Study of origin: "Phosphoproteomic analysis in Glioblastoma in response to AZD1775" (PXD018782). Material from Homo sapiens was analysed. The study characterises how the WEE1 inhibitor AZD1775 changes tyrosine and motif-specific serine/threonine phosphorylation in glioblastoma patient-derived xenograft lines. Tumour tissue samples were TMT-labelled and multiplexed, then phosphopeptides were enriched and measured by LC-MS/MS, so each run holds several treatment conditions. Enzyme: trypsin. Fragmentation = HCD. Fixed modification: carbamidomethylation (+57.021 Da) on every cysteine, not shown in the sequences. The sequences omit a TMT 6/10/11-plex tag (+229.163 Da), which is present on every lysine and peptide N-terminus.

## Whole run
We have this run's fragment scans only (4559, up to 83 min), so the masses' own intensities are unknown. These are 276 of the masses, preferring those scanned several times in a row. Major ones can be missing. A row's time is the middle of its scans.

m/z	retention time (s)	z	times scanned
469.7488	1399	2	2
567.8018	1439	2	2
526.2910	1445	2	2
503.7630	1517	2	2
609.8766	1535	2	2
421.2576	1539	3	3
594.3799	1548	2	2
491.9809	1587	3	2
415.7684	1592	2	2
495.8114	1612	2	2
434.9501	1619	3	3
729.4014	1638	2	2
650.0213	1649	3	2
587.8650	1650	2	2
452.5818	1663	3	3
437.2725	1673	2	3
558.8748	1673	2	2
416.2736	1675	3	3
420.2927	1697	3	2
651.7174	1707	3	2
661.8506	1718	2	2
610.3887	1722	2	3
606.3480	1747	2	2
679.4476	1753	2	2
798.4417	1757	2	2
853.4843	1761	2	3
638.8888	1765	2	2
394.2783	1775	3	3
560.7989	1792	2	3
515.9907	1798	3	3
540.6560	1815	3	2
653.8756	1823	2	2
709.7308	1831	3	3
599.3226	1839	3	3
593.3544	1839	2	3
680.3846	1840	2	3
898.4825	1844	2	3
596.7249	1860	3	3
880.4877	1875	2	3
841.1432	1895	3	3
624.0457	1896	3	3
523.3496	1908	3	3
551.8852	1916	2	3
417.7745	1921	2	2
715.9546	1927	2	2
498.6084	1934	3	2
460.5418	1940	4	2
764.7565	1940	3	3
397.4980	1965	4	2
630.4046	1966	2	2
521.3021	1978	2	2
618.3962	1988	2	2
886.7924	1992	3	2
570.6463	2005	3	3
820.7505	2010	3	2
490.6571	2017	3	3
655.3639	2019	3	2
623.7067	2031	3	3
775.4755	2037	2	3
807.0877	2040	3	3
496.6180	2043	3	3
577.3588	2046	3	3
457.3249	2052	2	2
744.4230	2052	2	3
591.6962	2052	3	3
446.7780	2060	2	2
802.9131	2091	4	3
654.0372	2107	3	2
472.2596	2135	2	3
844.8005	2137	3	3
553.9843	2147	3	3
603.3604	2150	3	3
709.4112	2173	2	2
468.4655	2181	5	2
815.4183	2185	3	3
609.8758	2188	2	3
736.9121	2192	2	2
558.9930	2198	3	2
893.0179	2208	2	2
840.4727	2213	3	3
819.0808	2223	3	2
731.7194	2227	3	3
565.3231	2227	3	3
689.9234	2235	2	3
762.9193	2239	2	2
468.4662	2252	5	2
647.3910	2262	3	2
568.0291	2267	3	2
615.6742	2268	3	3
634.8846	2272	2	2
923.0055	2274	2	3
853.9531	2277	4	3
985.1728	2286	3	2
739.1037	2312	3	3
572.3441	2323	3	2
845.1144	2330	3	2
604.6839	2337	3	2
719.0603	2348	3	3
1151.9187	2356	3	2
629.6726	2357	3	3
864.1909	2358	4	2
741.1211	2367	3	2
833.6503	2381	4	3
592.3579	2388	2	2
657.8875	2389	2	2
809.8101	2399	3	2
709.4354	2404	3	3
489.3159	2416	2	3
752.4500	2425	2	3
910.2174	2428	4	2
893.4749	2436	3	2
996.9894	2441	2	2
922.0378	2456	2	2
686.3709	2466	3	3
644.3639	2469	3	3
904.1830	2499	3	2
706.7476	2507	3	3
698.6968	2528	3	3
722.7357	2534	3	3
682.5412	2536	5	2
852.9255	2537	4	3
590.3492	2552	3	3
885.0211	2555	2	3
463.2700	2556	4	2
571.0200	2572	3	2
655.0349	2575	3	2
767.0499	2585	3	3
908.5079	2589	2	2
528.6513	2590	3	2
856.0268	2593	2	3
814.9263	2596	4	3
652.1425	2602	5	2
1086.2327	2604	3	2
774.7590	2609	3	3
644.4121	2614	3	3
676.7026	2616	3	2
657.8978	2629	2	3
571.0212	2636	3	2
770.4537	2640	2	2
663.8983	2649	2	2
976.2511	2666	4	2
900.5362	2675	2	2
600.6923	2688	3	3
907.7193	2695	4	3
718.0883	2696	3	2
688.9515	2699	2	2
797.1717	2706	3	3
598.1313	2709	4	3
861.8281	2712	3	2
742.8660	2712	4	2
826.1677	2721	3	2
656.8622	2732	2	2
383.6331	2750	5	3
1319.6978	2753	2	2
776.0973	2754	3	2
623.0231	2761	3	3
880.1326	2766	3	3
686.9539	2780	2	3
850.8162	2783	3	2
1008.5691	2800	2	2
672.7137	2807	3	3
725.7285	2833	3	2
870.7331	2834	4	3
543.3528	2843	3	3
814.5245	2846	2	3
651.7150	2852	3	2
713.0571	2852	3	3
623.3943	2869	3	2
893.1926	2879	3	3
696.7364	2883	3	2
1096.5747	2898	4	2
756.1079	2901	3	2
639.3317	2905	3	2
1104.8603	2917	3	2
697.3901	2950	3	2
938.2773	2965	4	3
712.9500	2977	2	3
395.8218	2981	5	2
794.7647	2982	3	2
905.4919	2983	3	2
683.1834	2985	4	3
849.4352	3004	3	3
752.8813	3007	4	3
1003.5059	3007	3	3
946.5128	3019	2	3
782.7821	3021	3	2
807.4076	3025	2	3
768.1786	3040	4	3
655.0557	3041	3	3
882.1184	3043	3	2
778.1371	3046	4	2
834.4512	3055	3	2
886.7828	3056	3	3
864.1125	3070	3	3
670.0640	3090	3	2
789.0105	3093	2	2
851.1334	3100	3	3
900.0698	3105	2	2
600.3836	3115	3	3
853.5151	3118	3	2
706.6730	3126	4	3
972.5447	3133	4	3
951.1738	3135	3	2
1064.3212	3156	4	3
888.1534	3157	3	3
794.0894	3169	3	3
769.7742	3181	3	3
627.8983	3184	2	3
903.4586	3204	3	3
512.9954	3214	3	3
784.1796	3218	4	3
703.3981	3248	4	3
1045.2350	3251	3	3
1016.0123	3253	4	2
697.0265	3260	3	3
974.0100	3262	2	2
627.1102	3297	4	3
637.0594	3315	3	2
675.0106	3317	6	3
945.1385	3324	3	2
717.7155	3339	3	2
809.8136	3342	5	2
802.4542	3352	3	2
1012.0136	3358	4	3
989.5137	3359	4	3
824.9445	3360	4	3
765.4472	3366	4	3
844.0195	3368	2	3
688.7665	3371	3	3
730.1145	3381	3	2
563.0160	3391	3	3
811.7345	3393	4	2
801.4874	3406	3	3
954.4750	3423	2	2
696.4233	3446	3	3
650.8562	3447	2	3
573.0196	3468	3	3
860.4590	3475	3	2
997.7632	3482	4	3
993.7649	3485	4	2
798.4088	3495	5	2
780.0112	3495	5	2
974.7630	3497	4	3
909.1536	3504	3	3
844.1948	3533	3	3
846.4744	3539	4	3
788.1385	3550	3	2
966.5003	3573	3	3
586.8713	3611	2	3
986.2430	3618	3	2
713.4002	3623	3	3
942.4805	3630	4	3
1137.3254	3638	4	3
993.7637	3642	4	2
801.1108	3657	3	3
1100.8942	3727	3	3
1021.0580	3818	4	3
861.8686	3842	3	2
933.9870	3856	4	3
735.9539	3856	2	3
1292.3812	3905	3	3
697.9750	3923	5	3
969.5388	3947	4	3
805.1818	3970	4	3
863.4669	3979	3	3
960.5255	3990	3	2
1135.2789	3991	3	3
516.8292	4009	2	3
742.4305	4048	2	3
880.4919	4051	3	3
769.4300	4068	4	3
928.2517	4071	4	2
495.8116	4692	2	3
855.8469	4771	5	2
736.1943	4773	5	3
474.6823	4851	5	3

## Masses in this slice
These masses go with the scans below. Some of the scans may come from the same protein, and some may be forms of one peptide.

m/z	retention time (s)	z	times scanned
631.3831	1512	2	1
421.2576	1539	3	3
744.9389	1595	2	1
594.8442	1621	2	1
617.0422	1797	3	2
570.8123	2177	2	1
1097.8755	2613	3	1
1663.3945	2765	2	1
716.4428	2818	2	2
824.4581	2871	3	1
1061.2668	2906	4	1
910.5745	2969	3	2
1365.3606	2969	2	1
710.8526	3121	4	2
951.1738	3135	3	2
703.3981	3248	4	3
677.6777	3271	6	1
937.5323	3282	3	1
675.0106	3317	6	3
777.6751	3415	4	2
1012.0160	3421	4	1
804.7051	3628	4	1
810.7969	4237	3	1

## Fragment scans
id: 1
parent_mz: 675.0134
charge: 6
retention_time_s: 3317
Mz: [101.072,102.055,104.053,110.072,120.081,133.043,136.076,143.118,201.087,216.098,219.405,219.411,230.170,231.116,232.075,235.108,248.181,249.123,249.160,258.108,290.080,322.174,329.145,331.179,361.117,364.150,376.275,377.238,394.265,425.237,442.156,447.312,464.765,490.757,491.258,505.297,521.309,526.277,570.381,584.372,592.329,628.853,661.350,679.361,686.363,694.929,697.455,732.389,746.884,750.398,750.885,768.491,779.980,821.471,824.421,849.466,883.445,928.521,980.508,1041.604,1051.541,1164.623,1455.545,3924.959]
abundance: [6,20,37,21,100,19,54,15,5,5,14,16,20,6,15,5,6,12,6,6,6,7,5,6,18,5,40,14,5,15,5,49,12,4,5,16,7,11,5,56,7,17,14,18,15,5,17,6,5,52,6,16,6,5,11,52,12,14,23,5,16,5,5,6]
Candidate sequences:
1) FQSSAVMALQEACEAYLVGLFEDTNLCAIHAK	99%
From: Histone H3.1 (H3C1, P68431)
Identified fragments: 120.081 imm. F, 584.372 y3, 136.076 imm. Y, 750.398 b5, 849.466 b6, 447.312 y2, 376.275 y1, 104.053 imm. M, 980.508 b7, 110.072 imm. H, 102.055 imm. E, 230.170 cleaved tag, 133.043 imm. C(cam), 361.117 internal-EAC, 679.361 b4, 628.853 y9²⁺, 697.455 y4, 505.297 b2, 1051.541 b8, 768.491 y5, 232.075 internal-AC, 686.363 y10²⁺, 928.521 y6, 377.238 b1, 661.350 b4-H2O, 464.765 y6²⁺, 824.421 y12²⁺, 592.329 b3, 521.309 y7²⁺, 290.080 internal-CE, 101.072 imm. Q, 231.116 internal-VM, 258.108 internal-QE, 732.389 b5-H2O, 750.885 y11²⁺, 364.150 internal-EAY, 1164.623 b9, 329.145 internal-QEA, 216.098 internal-QS, 821.471 a6, 201.087 internal-EA, 235.108 internal-AY, 1041.604 y7

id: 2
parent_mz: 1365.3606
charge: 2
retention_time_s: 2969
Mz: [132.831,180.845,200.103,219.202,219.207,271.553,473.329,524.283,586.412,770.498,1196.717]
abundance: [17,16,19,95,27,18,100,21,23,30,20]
Candidate sequences:
1) LLGGVTIAQGGVLPNIQAVLLPK	60%
From: Histone H2A type 2-B (H2AC21, Q8IUE6) (or a close relative), if the peptide is right
Identified fragments: 473.329 y2, 770.498 b6, 586.412 y3, 524.283 internal-PNIQA, 1196.717 b11, 200.103 internal-AQ

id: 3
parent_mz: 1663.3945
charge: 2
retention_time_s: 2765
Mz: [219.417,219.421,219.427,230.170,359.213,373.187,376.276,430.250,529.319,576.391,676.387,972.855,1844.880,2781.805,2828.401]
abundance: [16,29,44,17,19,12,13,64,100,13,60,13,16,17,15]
Candidate sequences:
1) EAVFPFQPGSVAEVCITFDQANLTVK	60%
From: Galectin-1 (LGALS1, P09382), if the peptide is right
Identified fragments: 529.319 b3, 430.250 b2, 676.387 b4, 359.213 b1, 230.170 cleaved tag, 576.391 y3, 376.276 y1, 373.187 internal-PFQ

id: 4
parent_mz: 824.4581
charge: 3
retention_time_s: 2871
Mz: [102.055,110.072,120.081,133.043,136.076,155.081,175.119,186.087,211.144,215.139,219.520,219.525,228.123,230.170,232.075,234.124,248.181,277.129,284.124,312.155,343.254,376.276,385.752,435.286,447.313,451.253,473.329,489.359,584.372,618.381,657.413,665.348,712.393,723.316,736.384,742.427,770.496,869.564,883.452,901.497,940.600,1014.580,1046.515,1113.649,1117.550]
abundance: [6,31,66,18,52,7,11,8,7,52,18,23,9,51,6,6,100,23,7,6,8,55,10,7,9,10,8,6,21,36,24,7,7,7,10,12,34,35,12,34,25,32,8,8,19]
Candidate sequences:
1) ALGFPEGLVIQAYFACEK	99%
From: UV excision repair protein RAD23 homolog B (RAD23B, P54727)
Identified fragments: 120.081 imm. F, 376.276 y1, 136.076 imm. Y, 230.170 cleaved tag, 618.381 b4, 901.497 b7, 1014.580 b8, 1117.550 y7, 133.043 imm. C(cam), 883.452 y5, 736.384 y4, 1046.515 y6, 1113.649 b9, 665.348 y3, 284.124 internal-PEG, 102.055 imm. E

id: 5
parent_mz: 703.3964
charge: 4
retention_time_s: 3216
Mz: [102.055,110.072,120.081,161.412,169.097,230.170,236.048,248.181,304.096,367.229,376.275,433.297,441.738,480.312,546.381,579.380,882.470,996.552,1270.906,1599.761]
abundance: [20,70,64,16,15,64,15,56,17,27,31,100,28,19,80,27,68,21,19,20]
Candidate sequences:
1) HLVMGDIPAAVNAFQEAASLLGK	90%
From: Nuclear autoantigenic sperm protein (NASP, P49321)
Identified fragments: 433.297 y2, 546.381 y3, 110.072 imm. H, 882.470 b6, 230.170 cleaved tag, 120.081 imm. F, 376.275 y1, 441.738 b6²⁺, 367.229 b1, 579.380 b3, 102.055 imm. E, 480.312 b2, 304.096 internal-MGD, 169.097 internal-PA

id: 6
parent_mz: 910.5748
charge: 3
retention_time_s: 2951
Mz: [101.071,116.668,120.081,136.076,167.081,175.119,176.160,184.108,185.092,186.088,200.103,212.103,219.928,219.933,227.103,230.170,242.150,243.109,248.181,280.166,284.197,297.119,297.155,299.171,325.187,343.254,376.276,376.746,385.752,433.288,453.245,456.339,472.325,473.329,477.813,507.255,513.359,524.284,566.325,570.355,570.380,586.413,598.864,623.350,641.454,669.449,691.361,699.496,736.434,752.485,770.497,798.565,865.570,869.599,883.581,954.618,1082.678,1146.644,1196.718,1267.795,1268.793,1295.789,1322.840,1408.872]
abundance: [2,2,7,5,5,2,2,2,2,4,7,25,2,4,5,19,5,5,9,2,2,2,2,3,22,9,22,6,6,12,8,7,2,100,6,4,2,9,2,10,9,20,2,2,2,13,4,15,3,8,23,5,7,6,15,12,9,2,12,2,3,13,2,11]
Candidate sequences:
1) LLGGVTIAQGGVLPNIQAVLLPK	99%
From: Histone H2A type 2-B (H2AC21, Q8IUE6) (or a close relative)
Identified fragments: 473.329 y2, 212.103 internal-PN, 770.497 b6, 376.276 y1, 325.187 internal-LPN, 586.413 y3, 230.170 cleaved tag, 883.581 b7, 699.496 y4, 1295.789 b12, 669.449 b5, 954.618 b8, 1196.718 b11, 1408.872 b13, 524.284 internal-PNIQA, 570.380 b4, 343.254 b1, 1082.678 b9, 453.245 internal-PNIQ, 752.485 b6-H2O, 865.570 b7-H2O, 200.103 internal-AQ, 456.339 b2, 869.599 y6, 243.109 internal-QGG, 242.150 internal-IQ, 798.565 y5, 186.088 internal-QG, 1268.793 a12 iso1, 299.171 internal-QAV, 641.454 a5, 623.350 internal-PNIQAV, 284.197 internal-AVL, 1267.795 a12, 101.071 imm. Q, 513.359 b3, 184.108 internal-PN-CO

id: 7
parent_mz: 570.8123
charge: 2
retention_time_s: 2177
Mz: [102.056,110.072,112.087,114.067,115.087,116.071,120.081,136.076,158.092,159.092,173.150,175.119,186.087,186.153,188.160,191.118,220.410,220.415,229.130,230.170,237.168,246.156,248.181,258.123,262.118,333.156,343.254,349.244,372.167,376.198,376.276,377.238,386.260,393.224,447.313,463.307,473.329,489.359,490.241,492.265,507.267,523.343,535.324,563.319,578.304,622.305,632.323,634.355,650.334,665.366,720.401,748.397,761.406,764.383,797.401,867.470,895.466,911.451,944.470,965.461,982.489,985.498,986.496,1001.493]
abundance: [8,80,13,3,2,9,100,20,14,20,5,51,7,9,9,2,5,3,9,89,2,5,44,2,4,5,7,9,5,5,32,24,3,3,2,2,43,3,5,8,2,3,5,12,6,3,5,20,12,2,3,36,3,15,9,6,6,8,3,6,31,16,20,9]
Candidate sequences:
1) FWANFAR	99%
From: Liver carboxylesterase 1 (CES1, P23141)
Identified fragments: 120.081 imm. F, 230.170 cleaved tag, 175.119 y1, 748.397 b4, 377.238 b1, 159.092 imm. W, 634.355 b3, 764.383 y6, 158.092 y1-NH3, 112.087 imm. R-NH3, 563.319 b2, 349.244 a1, 229.130 y2-NH3, 578.304 y5, 867.470 a5, 895.466 b5, 490.241 y4-NH3, 376.198 y3-NH3, 333.156 internal-ANF, 246.156 y2, 372.167 internal-WAN, 535.324 a2, 393.224 y3, 720.401 a4, 507.267 y4

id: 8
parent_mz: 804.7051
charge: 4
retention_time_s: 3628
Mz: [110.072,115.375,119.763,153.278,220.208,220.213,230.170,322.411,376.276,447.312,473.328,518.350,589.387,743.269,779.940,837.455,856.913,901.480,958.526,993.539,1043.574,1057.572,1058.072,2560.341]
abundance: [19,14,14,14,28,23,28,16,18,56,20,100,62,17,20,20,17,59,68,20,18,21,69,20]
Candidate sequences:
1) SLEGDLEDLKDQIAQLEASLAAAK	90%
From: Lamin-B1 (LMNB1, P20700)
Identified fragments: 518.350 y3, 589.387 y4, 901.480 b12²⁺, 447.312 y2, 230.170 cleaved tag, 1057.572 b15²⁺, 837.455 b11²⁺, 993.539 b14²⁺, 779.940 b10²⁺, 376.276 y1

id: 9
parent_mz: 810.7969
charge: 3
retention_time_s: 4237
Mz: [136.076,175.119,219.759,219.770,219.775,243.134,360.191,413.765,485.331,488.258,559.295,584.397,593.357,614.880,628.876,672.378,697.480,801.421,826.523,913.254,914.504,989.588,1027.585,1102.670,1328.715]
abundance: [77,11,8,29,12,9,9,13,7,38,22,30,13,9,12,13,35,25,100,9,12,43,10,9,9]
Candidate sequences:
1) LAAVLEYLTAEILELAGNAAR	99%
From: Histone H2A type 2-B (H2AC21, Q8IUE6) (or a close relative)
Identified fragments: 826.523 b6, 136.076 imm. Y, 989.588 b7, 488.258 y5, 697.480 b5, 584.397 b4, 801.421 y8, 559.295 y6, 672.378 y7, 914.504 y9, 175.119 y1, 1027.585 y10, 1102.670 b8, 243.134 internal-LE, 1328.715 y13, 485.331 b3

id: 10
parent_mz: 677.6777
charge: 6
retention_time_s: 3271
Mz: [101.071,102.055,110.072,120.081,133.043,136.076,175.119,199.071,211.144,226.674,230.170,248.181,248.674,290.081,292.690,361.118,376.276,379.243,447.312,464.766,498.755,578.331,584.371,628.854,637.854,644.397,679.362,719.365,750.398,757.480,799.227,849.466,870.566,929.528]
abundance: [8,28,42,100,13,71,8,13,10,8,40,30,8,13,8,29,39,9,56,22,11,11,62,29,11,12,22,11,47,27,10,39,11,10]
Relative to scan 1, the neutral mass is about 15.99 Da heavier. The peaks in common include scan 1's b4, b5, b6, y1, y2, y3, y6²⁺ and y9²⁺.
Candidate sequences:
1) FQSSAVM[Oxidation]ALQEACEAYLVGLFEDTNLCAIHAK	90%
From: Histone H3.1 (H3C1, P68431)
Identified fragments: 120.081 imm. F, 136.076 imm. Y, 584.371 y3, 447.312 y2, 750.398 b5, 110.072 imm. H, 230.170 cleaved tag, 849.466 b6, 376.276 y1, 361.118 internal-EAC, 628.854 y9²⁺, 102.055 imm. E, 464.766 y6²⁺, 679.362 b4, 290.081 internal-CE, 133.043 imm. C(cam), 578.331 y8²⁺, 292.690 y3²⁺, 101.071 imm. Q

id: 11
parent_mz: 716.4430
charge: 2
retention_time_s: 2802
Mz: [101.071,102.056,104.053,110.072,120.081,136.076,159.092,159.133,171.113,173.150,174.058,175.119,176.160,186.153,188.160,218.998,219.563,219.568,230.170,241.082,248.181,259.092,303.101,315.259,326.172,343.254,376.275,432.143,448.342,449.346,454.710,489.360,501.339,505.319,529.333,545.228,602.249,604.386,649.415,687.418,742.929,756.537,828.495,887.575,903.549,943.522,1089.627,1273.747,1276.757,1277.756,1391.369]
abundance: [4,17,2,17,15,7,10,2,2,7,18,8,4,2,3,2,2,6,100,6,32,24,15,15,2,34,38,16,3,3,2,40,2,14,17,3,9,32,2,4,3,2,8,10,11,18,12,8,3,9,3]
Candidate sequences:
1) LWWLDLK	98%
From: Hemopexin (HPX, P02790)
Identified fragments: 230.170 cleaved tag, 489.360 y2, 376.275 y1, 343.254 b1, 604.386 y3, 943.522 b5, 529.333 b2, 315.259 a1, 1089.627 y6, 903.549 y5, 159.092 imm. W, 828.495 b4, 687.418 a3, 501.339 a2

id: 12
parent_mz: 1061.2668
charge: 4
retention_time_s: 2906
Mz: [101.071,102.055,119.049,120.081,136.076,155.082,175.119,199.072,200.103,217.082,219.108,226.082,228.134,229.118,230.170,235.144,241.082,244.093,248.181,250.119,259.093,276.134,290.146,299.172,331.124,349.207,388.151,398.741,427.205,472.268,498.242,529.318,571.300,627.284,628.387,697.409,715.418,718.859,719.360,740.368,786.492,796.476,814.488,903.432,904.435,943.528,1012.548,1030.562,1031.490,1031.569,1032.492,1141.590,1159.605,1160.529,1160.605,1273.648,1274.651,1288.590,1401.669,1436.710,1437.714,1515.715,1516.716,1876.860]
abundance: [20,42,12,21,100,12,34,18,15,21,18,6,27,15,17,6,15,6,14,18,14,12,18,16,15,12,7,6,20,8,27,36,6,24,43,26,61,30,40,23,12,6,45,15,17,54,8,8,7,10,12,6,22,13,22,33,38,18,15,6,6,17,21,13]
Candidate sequences:
1) LGEVSVESENYVQAVEEFQSCLNLQEQYLEAHDR	99%
From: Nuclear autoantigenic sperm protein (NASP, P49321)
Identified fragments: 136.076 imm. Y, 715.418 b5, 943.528 b7, 814.488 b6, 628.387 b4, 102.055 imm. E, 1274.651 b10 iso1, 529.318 b3, 175.119 y1, 1273.648 b10, 498.242 y4, 228.134 internal-VQ, 697.409 b5-H2O, 627.284 y5, 740.368 y6, 1160.605 b9 iso1, 1159.605 b9, 120.081 imm. F, 1516.716 y12 iso1, 217.082 internal-ES, 427.205 y3, 101.071 imm. Q, 1288.590 y10, 199.072 internal-ES-H2O, 290.146 y2, 230.170 cleaved tag, 1515.715 y12, 904.435 y7 iso1, 299.172 internal-VQA, 229.118 internal-EV, 241.082 internal-EE-H2O, 903.432 y7, 331.124 internal-SEN, 200.103 internal-QA, 1401.669 y11, 259.093 internal-EE, 1160.529 y9, 276.134 internal-FQ, 786.492 a6, 1030.562 b8, 1012.548 b8-H2O, 1031.490 y8, 226.082 internal-EN-H2O, 244.093 internal-EN, 1437.714 b11 iso1, 1141.590 b9-H2O, 1436.710 b11, 796.476 b6-H2O

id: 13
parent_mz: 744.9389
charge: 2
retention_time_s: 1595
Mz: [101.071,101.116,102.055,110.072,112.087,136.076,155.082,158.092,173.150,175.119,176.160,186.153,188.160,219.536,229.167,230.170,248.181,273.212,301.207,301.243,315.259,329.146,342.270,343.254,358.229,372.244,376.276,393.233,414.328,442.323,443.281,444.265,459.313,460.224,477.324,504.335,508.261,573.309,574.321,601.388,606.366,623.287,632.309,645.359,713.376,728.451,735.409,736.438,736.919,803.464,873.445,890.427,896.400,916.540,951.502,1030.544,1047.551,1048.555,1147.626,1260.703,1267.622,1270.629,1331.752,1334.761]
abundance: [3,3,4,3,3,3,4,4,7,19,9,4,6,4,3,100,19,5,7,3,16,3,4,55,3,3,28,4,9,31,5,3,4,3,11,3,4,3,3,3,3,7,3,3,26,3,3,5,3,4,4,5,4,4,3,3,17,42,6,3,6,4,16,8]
Candidate sequences:
1) LVPSQEETK	85%
From: Nuclear autoantigenic sperm protein (NASP, P49321)
Identified fragments: 230.170 cleaved tag, 343.254 b1, 442.323 b2, 376.276 y1, 1047.551 y7, 315.259 a1, 477.324 y2, 414.328 a2, 102.055 imm. E, 459.313 y2-H2O, 735.409 y4, 101.071 imm. Q, 606.366 y3

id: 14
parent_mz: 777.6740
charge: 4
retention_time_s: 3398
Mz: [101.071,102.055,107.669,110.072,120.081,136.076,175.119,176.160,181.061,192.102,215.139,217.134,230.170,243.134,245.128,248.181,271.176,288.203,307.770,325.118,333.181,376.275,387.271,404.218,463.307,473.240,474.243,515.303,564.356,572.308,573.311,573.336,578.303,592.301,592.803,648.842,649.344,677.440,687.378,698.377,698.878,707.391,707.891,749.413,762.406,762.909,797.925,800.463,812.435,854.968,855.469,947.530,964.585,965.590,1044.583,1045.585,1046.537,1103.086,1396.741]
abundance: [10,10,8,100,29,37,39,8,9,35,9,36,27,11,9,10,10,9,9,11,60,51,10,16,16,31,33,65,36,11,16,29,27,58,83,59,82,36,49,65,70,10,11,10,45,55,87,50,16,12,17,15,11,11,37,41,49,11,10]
Candidate sequences:
1) LGDPAEYAHLVQAIIENPFLNGEVIR	99%
From: 3-hydroxyacyl-CoA dehydrogenase type-2 (HSD17B10, Q99714)
Identified fragments: 110.072 imm. H, 797.925 b13²⁺, 592.803 b9²⁺ iso1, 649.344 b10²⁺ iso1, 698.878 b11²⁺ iso1, 515.303 b3, 698.377 b11²⁺, 648.842 b10²⁺, 592.301 b9²⁺, 762.909 b12²⁺ iso1, 800.463 y7, 687.378 y6, 1046.537 b8, 762.406 b12²⁺, 1045.585 y9 iso1, 175.119 y1, 136.076 imm. Y, 1044.583 y9, 217.134 internal-PF-CO, 573.336 y5, 120.081 imm. F, 230.170 cleaved tag, 812.435 b6, 947.530 y8, 243.134 internal-IE, 387.271 y3, 102.055 imm. E, 101.071 imm. Q, 271.176 y2-NH3, 288.203 y2, 245.128 internal-PF, 215.139 internal-IE-CO

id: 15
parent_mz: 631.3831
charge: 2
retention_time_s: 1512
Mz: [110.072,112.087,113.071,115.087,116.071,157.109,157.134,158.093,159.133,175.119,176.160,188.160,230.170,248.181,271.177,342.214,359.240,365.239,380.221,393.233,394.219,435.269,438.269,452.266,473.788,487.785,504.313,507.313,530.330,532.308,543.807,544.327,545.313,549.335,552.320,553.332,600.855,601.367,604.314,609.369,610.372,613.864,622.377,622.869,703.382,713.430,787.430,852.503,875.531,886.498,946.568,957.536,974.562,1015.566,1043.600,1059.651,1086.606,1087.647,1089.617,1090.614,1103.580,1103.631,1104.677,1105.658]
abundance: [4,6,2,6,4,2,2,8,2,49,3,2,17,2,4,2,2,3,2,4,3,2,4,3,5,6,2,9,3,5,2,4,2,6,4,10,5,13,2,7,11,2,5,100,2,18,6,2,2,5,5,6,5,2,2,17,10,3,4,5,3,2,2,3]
Candidate sequences:
1) YRPGTVALR	98%
From: Histone H3.1 (H3C1, P68431) (or a close relative)
Identified fragments: 622.869 precursor-NH3²⁺, 175.119 y1, 713.430 y7, 230.170 cleaved tag, 1059.651 a8, 158.093 y1-NH3, 957.536 b7-NH3, 487.785 b7²⁺, 549.335 b2, 787.430 b5-NH3, 112.087 imm. R-NH3, 532.308 b2-NH3, 974.562 b7, 886.498 b6-NH3, 622.377 precursor-H2O²⁺, 946.568 a7, 393.233 b1, 271.177 y2-NH3, 544.327 b8²⁺, 1087.647 b8, 394.219 b5-NH3²⁺, 365.239 a1, 452.266 b6²⁺, 852.503 y8-NH3, 157.109 y1-H2O, 359.240 y3, 435.269 y8²⁺, 342.214 y3-NH3

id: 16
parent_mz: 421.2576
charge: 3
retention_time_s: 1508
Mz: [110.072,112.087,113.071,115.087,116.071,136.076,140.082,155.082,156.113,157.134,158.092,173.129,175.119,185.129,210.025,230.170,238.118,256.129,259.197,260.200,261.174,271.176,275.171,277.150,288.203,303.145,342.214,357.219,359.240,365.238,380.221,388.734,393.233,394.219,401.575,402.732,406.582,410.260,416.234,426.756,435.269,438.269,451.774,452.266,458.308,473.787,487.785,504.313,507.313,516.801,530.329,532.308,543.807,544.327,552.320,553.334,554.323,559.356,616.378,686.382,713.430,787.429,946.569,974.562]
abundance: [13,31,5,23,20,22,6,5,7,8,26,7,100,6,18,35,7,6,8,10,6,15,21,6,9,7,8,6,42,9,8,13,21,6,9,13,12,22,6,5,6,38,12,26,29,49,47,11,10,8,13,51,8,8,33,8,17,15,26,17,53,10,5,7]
Same neutral mass as scan 15, in a different charge state and at about the same time. The peaks in common include scan 15's b6²⁺, b7, b7²⁺, b8²⁺, y1, y3, y7 and y8²⁺.
Candidate sequences:
1) YRPGTVALR	99%
From: Histone H3.1 (H3C1, P68431) (or a close relative)
Identified fragments: 175.119 y1, 713.430 y7, 532.308 b2-NH3, 487.785 b7²⁺, 359.240 y3, 230.170 cleaved tag, 112.087 imm. R-NH3, 458.308 y4, 158.092 y1-NH3, 616.378 y6, 452.266 b6²⁺, 136.076 imm. Y, 275.171 b2²⁺, 393.233 b1, 686.382 b4-NH3, 559.356 y5, 271.176 y2-NH3, 402.732 b5²⁺, 787.429 b5-NH3, 288.203 y2, 365.238 a1, 157.134 internal-AL-CO, 342.214 y3-NH3, 544.327 b8²⁺, 974.562 b7, 238.118 internal-PGT-H2O, 185.129 internal-AL, 256.129 internal-PGT, 357.219 y7²⁺, 394.219 b5-NH3²⁺, 435.269 y8²⁺, 946.569 a7, 426.756 y8-NH3²⁺, 155.082 internal-PG

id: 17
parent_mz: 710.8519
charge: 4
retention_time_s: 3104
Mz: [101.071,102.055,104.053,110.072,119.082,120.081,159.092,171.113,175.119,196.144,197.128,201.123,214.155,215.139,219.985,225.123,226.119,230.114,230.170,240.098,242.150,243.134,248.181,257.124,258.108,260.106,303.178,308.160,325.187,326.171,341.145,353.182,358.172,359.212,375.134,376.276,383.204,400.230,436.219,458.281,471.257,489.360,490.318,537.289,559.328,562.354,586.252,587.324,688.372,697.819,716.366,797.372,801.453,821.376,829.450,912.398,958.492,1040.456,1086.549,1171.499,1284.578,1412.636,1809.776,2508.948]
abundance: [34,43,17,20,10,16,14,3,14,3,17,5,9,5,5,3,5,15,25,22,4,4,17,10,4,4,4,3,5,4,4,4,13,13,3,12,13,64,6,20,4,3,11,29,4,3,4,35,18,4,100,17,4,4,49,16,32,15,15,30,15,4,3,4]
Candidate sequences:
1) EVEELEQLTQQLMQDMEHPQR	99%
From: Zyxin (ZYX, Q15942)
Identified fragments: 716.366 b4, 400.230 y3, 829.450 b5, 102.055 imm. E, 587.324 b3, 101.071 imm. Q, 958.492 b6, 1171.499 y9, 537.289 y4, 230.170 cleaved tag, 240.098 internal-EQ-H2O, 110.072 imm. H, 458.281 b2, 688.372 a4, 797.372 y6, 197.128 internal-LT-H2O, 104.053 imm. M, 912.398 y7, 1040.456 y8, 1284.578 y10, 1086.549 b7, 230.114 internal-TQ, 175.119 y1, 358.172 internal-TQQ, 359.212 b1, 383.204 y3-NH3, 257.124 internal-QQ, 214.155 internal-QL-CO, 215.139 internal-LT, 226.119 internal-PQ, 242.150 internal-QL, 260.106 internal-MQ, 559.328 a3, 697.819 y11-H2O²⁺, 801.453 a5, 471.257 internal-QLTQ, 258.108 internal-EQ, 303.178 y2, 243.134 internal-EL, 821.376 y13²⁺, 586.252 y9²⁺, 1412.636 y11, 225.123 internal-EL-H2O, 375.134 internal-MQD

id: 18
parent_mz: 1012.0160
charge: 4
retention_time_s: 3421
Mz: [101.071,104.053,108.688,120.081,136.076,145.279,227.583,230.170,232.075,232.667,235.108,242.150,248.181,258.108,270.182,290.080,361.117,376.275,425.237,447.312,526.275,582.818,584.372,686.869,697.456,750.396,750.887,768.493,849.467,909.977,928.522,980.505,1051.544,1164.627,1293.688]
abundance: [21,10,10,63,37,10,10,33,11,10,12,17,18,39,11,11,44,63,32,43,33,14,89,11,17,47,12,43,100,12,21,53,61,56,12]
The same neutral mass as scan 1, at another charge, but 2 min later. The peaks in common include scan 1's b9, y1, y2, y3, y4, y5, y6 and y11²⁺.
Candidate sequences:
1) FQSSAVMALQEACEAYLVGLFEDTNLCAIHAK	90%
From: Histone H3.1 (H3C1, P68431)
Identified fragments: 849.467 b6, 584.372 y3, 120.081 imm. F, 376.275 y1, 1051.544 b8, 1164.627 b9, 980.505 b7, 750.396 b5, 361.117 internal-EAC, 447.312 y2, 768.493 y5, 258.108 internal-QE, 136.076 imm. Y, 230.170 cleaved tag, 928.522 y6, 101.071 imm. Q, 242.150 internal-LQ, 697.456 y4, 750.887 y11²⁺, 235.108 internal-AY, 270.182 internal-LVG, 232.075 internal-AC, 290.080 internal-CE, 104.053 imm. M

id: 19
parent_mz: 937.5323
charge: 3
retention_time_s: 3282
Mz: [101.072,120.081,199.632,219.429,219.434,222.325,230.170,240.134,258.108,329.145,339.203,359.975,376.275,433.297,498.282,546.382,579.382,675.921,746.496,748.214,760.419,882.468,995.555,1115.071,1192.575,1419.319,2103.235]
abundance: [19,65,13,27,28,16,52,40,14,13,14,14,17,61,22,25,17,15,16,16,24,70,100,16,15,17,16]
The same neutral mass as scan 5, at another charge. Shared peaks include that scan's b3, b6, y1, y2 and y3.
Candidate sequences:
1) HLVMGDIPAAVNAFQEAASLLGK	90%
From: Nuclear autoantigenic sperm protein (NASP, P49321)
Identified fragments: 995.555 b7, 882.468 b6, 120.081 imm. F, 433.297 y2, 230.170 cleaved tag, 240.134 internal-PAA, 546.382 y3, 498.282 b7²⁺, 101.072 imm. Q, 376.275 y1, 579.382 b3, 746.496 y5, 339.203 internal-PAAV, 258.108 internal-QE, 329.145 internal-QEA

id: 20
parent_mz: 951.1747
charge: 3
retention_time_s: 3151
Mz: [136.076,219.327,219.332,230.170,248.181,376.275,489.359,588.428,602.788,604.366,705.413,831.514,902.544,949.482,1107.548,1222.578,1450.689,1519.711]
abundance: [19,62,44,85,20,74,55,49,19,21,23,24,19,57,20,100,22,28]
Candidate sequences:
1) NFLTQ[Deamidated]DSADLDSIEAVANEVLK	95%
From: Laminin subunit beta-1 (LAMB1, P07942)
Identified fragments: 1222.578 b9, 230.170 cleaved tag, 376.275 y1, 949.482 b6, 489.359 y2, 588.428 y3, 1519.711 b12-H2O, 831.514 y5, 705.413 b4, 1450.689 b11, 604.366 b3, 1107.548 b8, 902.544 y6

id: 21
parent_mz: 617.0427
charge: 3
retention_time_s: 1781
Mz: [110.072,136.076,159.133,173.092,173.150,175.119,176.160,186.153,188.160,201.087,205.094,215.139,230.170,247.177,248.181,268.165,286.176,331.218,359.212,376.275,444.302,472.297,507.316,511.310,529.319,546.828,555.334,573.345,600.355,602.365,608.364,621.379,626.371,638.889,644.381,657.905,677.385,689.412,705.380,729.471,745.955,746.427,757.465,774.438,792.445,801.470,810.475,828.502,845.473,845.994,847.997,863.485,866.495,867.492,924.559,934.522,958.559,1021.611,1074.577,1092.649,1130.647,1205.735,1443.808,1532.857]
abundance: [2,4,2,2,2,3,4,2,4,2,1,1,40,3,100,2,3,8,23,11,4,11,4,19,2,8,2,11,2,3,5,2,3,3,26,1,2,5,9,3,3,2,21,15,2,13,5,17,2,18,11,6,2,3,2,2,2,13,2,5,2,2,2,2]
Candidate sequences:
1) LETALLPT[Phospho]VLIK	45%
From: A disintegrin and metalloproteinase with thrombospondin motifs 20 (ADAMTS20, P59510), if the peptide is right
Identified fragments: 230.170 cleaved tag, 644.381 b4, 757.465 b5, 376.275 y1, 573.345 b3, 472.297 b2, 546.828 y7²⁺, 689.412 y10²⁺, 1092.649 y7, 444.302 a2, 729.471 a5, 626.371 b4-H2O, 286.176 internal-TAL, 638.889 y9²⁺, 555.334 b3-H2O, 268.165 internal-TAL-H2O, 1205.735 y8

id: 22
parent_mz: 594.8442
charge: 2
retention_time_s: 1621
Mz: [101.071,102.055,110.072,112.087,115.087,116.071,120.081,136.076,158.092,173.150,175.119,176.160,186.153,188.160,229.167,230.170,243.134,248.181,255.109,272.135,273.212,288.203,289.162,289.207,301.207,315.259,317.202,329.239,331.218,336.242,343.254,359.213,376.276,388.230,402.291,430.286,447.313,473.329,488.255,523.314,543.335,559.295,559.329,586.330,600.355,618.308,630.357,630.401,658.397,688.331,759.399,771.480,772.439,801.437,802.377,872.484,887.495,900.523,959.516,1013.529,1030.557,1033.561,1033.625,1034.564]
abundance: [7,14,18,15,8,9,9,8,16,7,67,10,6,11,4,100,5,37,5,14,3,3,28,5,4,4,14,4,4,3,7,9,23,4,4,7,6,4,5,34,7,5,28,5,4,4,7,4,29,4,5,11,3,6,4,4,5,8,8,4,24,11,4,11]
Candidate sequences:
1) SIEVIENR	99%
From: Nuclear autoantigenic sperm protein (NASP, P49321)
Identified fragments: 230.170 cleaved tag, 175.119 y1, 658.397 b4, 289.162 y2, 559.329 b3, 158.092 y1-NH3, 112.087 imm. R-NH3, 102.055 imm. E, 317.202 b1, 272.135 y2-NH3, 771.480 b5, 900.523 b6, 630.357 y5, 430.286 b2, 289.207 a1, 759.399 y6, 586.330 precursor-NH3²⁺, 402.291 a2, 872.484 y7, 630.401 a4

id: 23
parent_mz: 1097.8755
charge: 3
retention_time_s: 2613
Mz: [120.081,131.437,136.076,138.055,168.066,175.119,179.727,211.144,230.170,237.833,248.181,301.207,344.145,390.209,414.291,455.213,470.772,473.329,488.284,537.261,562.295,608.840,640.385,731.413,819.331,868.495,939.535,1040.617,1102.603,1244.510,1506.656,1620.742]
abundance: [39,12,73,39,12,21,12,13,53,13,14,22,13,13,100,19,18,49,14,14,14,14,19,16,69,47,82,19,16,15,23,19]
Candidate sequences:
1) AIPELDAYEAEGLALDDEDVEELTASQR	90%
From: DNA replication licensing factor MCM2 (MCM2, P49736)
Identified fragments: 414.291 b2, 939.535 b7, 136.076 imm. Y, 230.170 cleaved tag, 868.495 b6, 1506.656 y13, 301.207 b1, 175.119 y1, 455.213 internal-PELD, 640.385 b4, 1102.603 b8, 562.295 y5, 211.144 internal-IP, 344.145 internal-LDD, 390.209 y3

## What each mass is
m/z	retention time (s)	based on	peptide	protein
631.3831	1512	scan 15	YRPGTVALR	H3C1 (or a close relative)
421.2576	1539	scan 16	YRPGTVALR	H3C1 (or a close relative)
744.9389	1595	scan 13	LVPSQEETK	NASP
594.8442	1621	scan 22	SIEVIENR	NASP
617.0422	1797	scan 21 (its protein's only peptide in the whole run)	LETALLPT[Phospho]VLIK (only a guess)	ADAMTS20, if the peptide is right (rests on one peptide)
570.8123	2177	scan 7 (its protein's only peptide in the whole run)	FWANFAR	CES1 (rests on one peptide)
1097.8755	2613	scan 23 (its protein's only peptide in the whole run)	AIPELDAYEAEGLALDDEDVEELTASQR	MCM2 (rests on one peptide)
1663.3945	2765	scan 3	EAVFPFQPGSVAEVCITFDQANLTVK (uncertain)	LGALS1, if the peptide is right
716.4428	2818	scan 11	LWWLDLK	HPX
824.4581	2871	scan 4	ALGFPEGLVIQAYFACEK	RAD23B
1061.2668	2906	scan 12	LGEVSVESENYVQAVEEFQSCLNLQEQYLEAHDR	NASP
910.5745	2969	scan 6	LLGGVTIAQGGVLPNIQAVLLPK	H2AC21 (or a close relative)
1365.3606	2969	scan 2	LLGGVTIAQGGVLPNIQAVLLPK (uncertain)	H2AC21 (or a close relative), if the peptide is right
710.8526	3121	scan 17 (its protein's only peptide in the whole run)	EVEELEQLTQQLMQDMEHPQR	ZYX (rests on one peptide)
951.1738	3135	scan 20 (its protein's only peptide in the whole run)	NFLTQ[Deamidated]DSADLDSIEAVANEVLK	LAMB1 (rests on one peptide)
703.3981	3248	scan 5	HLVMGDIPAAVNAFQEAASLLGK	NASP
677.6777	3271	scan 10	FQSSAVM[Oxidation]ALQEACEAYLVGLFEDTNLCAIHAK	H3C1
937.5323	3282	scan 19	HLVMGDIPAAVNAFQEAASLLGK	NASP
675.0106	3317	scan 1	FQSSAVMALQEACEAYLVGLFEDTNLCAIHAK	H3C1
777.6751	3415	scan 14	LGDPAEYAHLVQAIIENPFLNGEVIR	HSD17B10
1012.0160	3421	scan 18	FQSSAVMALQEACEAYLVGLFEDTNLCAIHAK	H3C1
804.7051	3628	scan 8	SLEGDLEDLKDQIAQLEASLAAAK	LMNB1
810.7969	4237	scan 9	LAAVLEYLTAEILELAGNAAR	H2AC21 (or a close relative)

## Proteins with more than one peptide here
- Scans 1, 10, 15, 16 and 18: 2 peptides of Histone H3.1 (H3C1, P68431). These scans cover residues 42-50 and 85-116 of its 136 residues. 1 of the peptides could also come from a close relative.
- Scans 5, 12, 13, 19 and 22: 4 peptides of Nuclear autoantigenic sperm protein (NASP, P49321). These scans cover residues 53-75, 418-426, 548-581 and 610-617 of its 788 residues.
- Scans 6 and 9: 2 peptides of Histone H2A type 2-B (H2AC21, Q8IUE6). These scans cover residues 52-72 and 97-119 of its 130 residues. Each could also come from a close relative. Scan 2 may belong here too.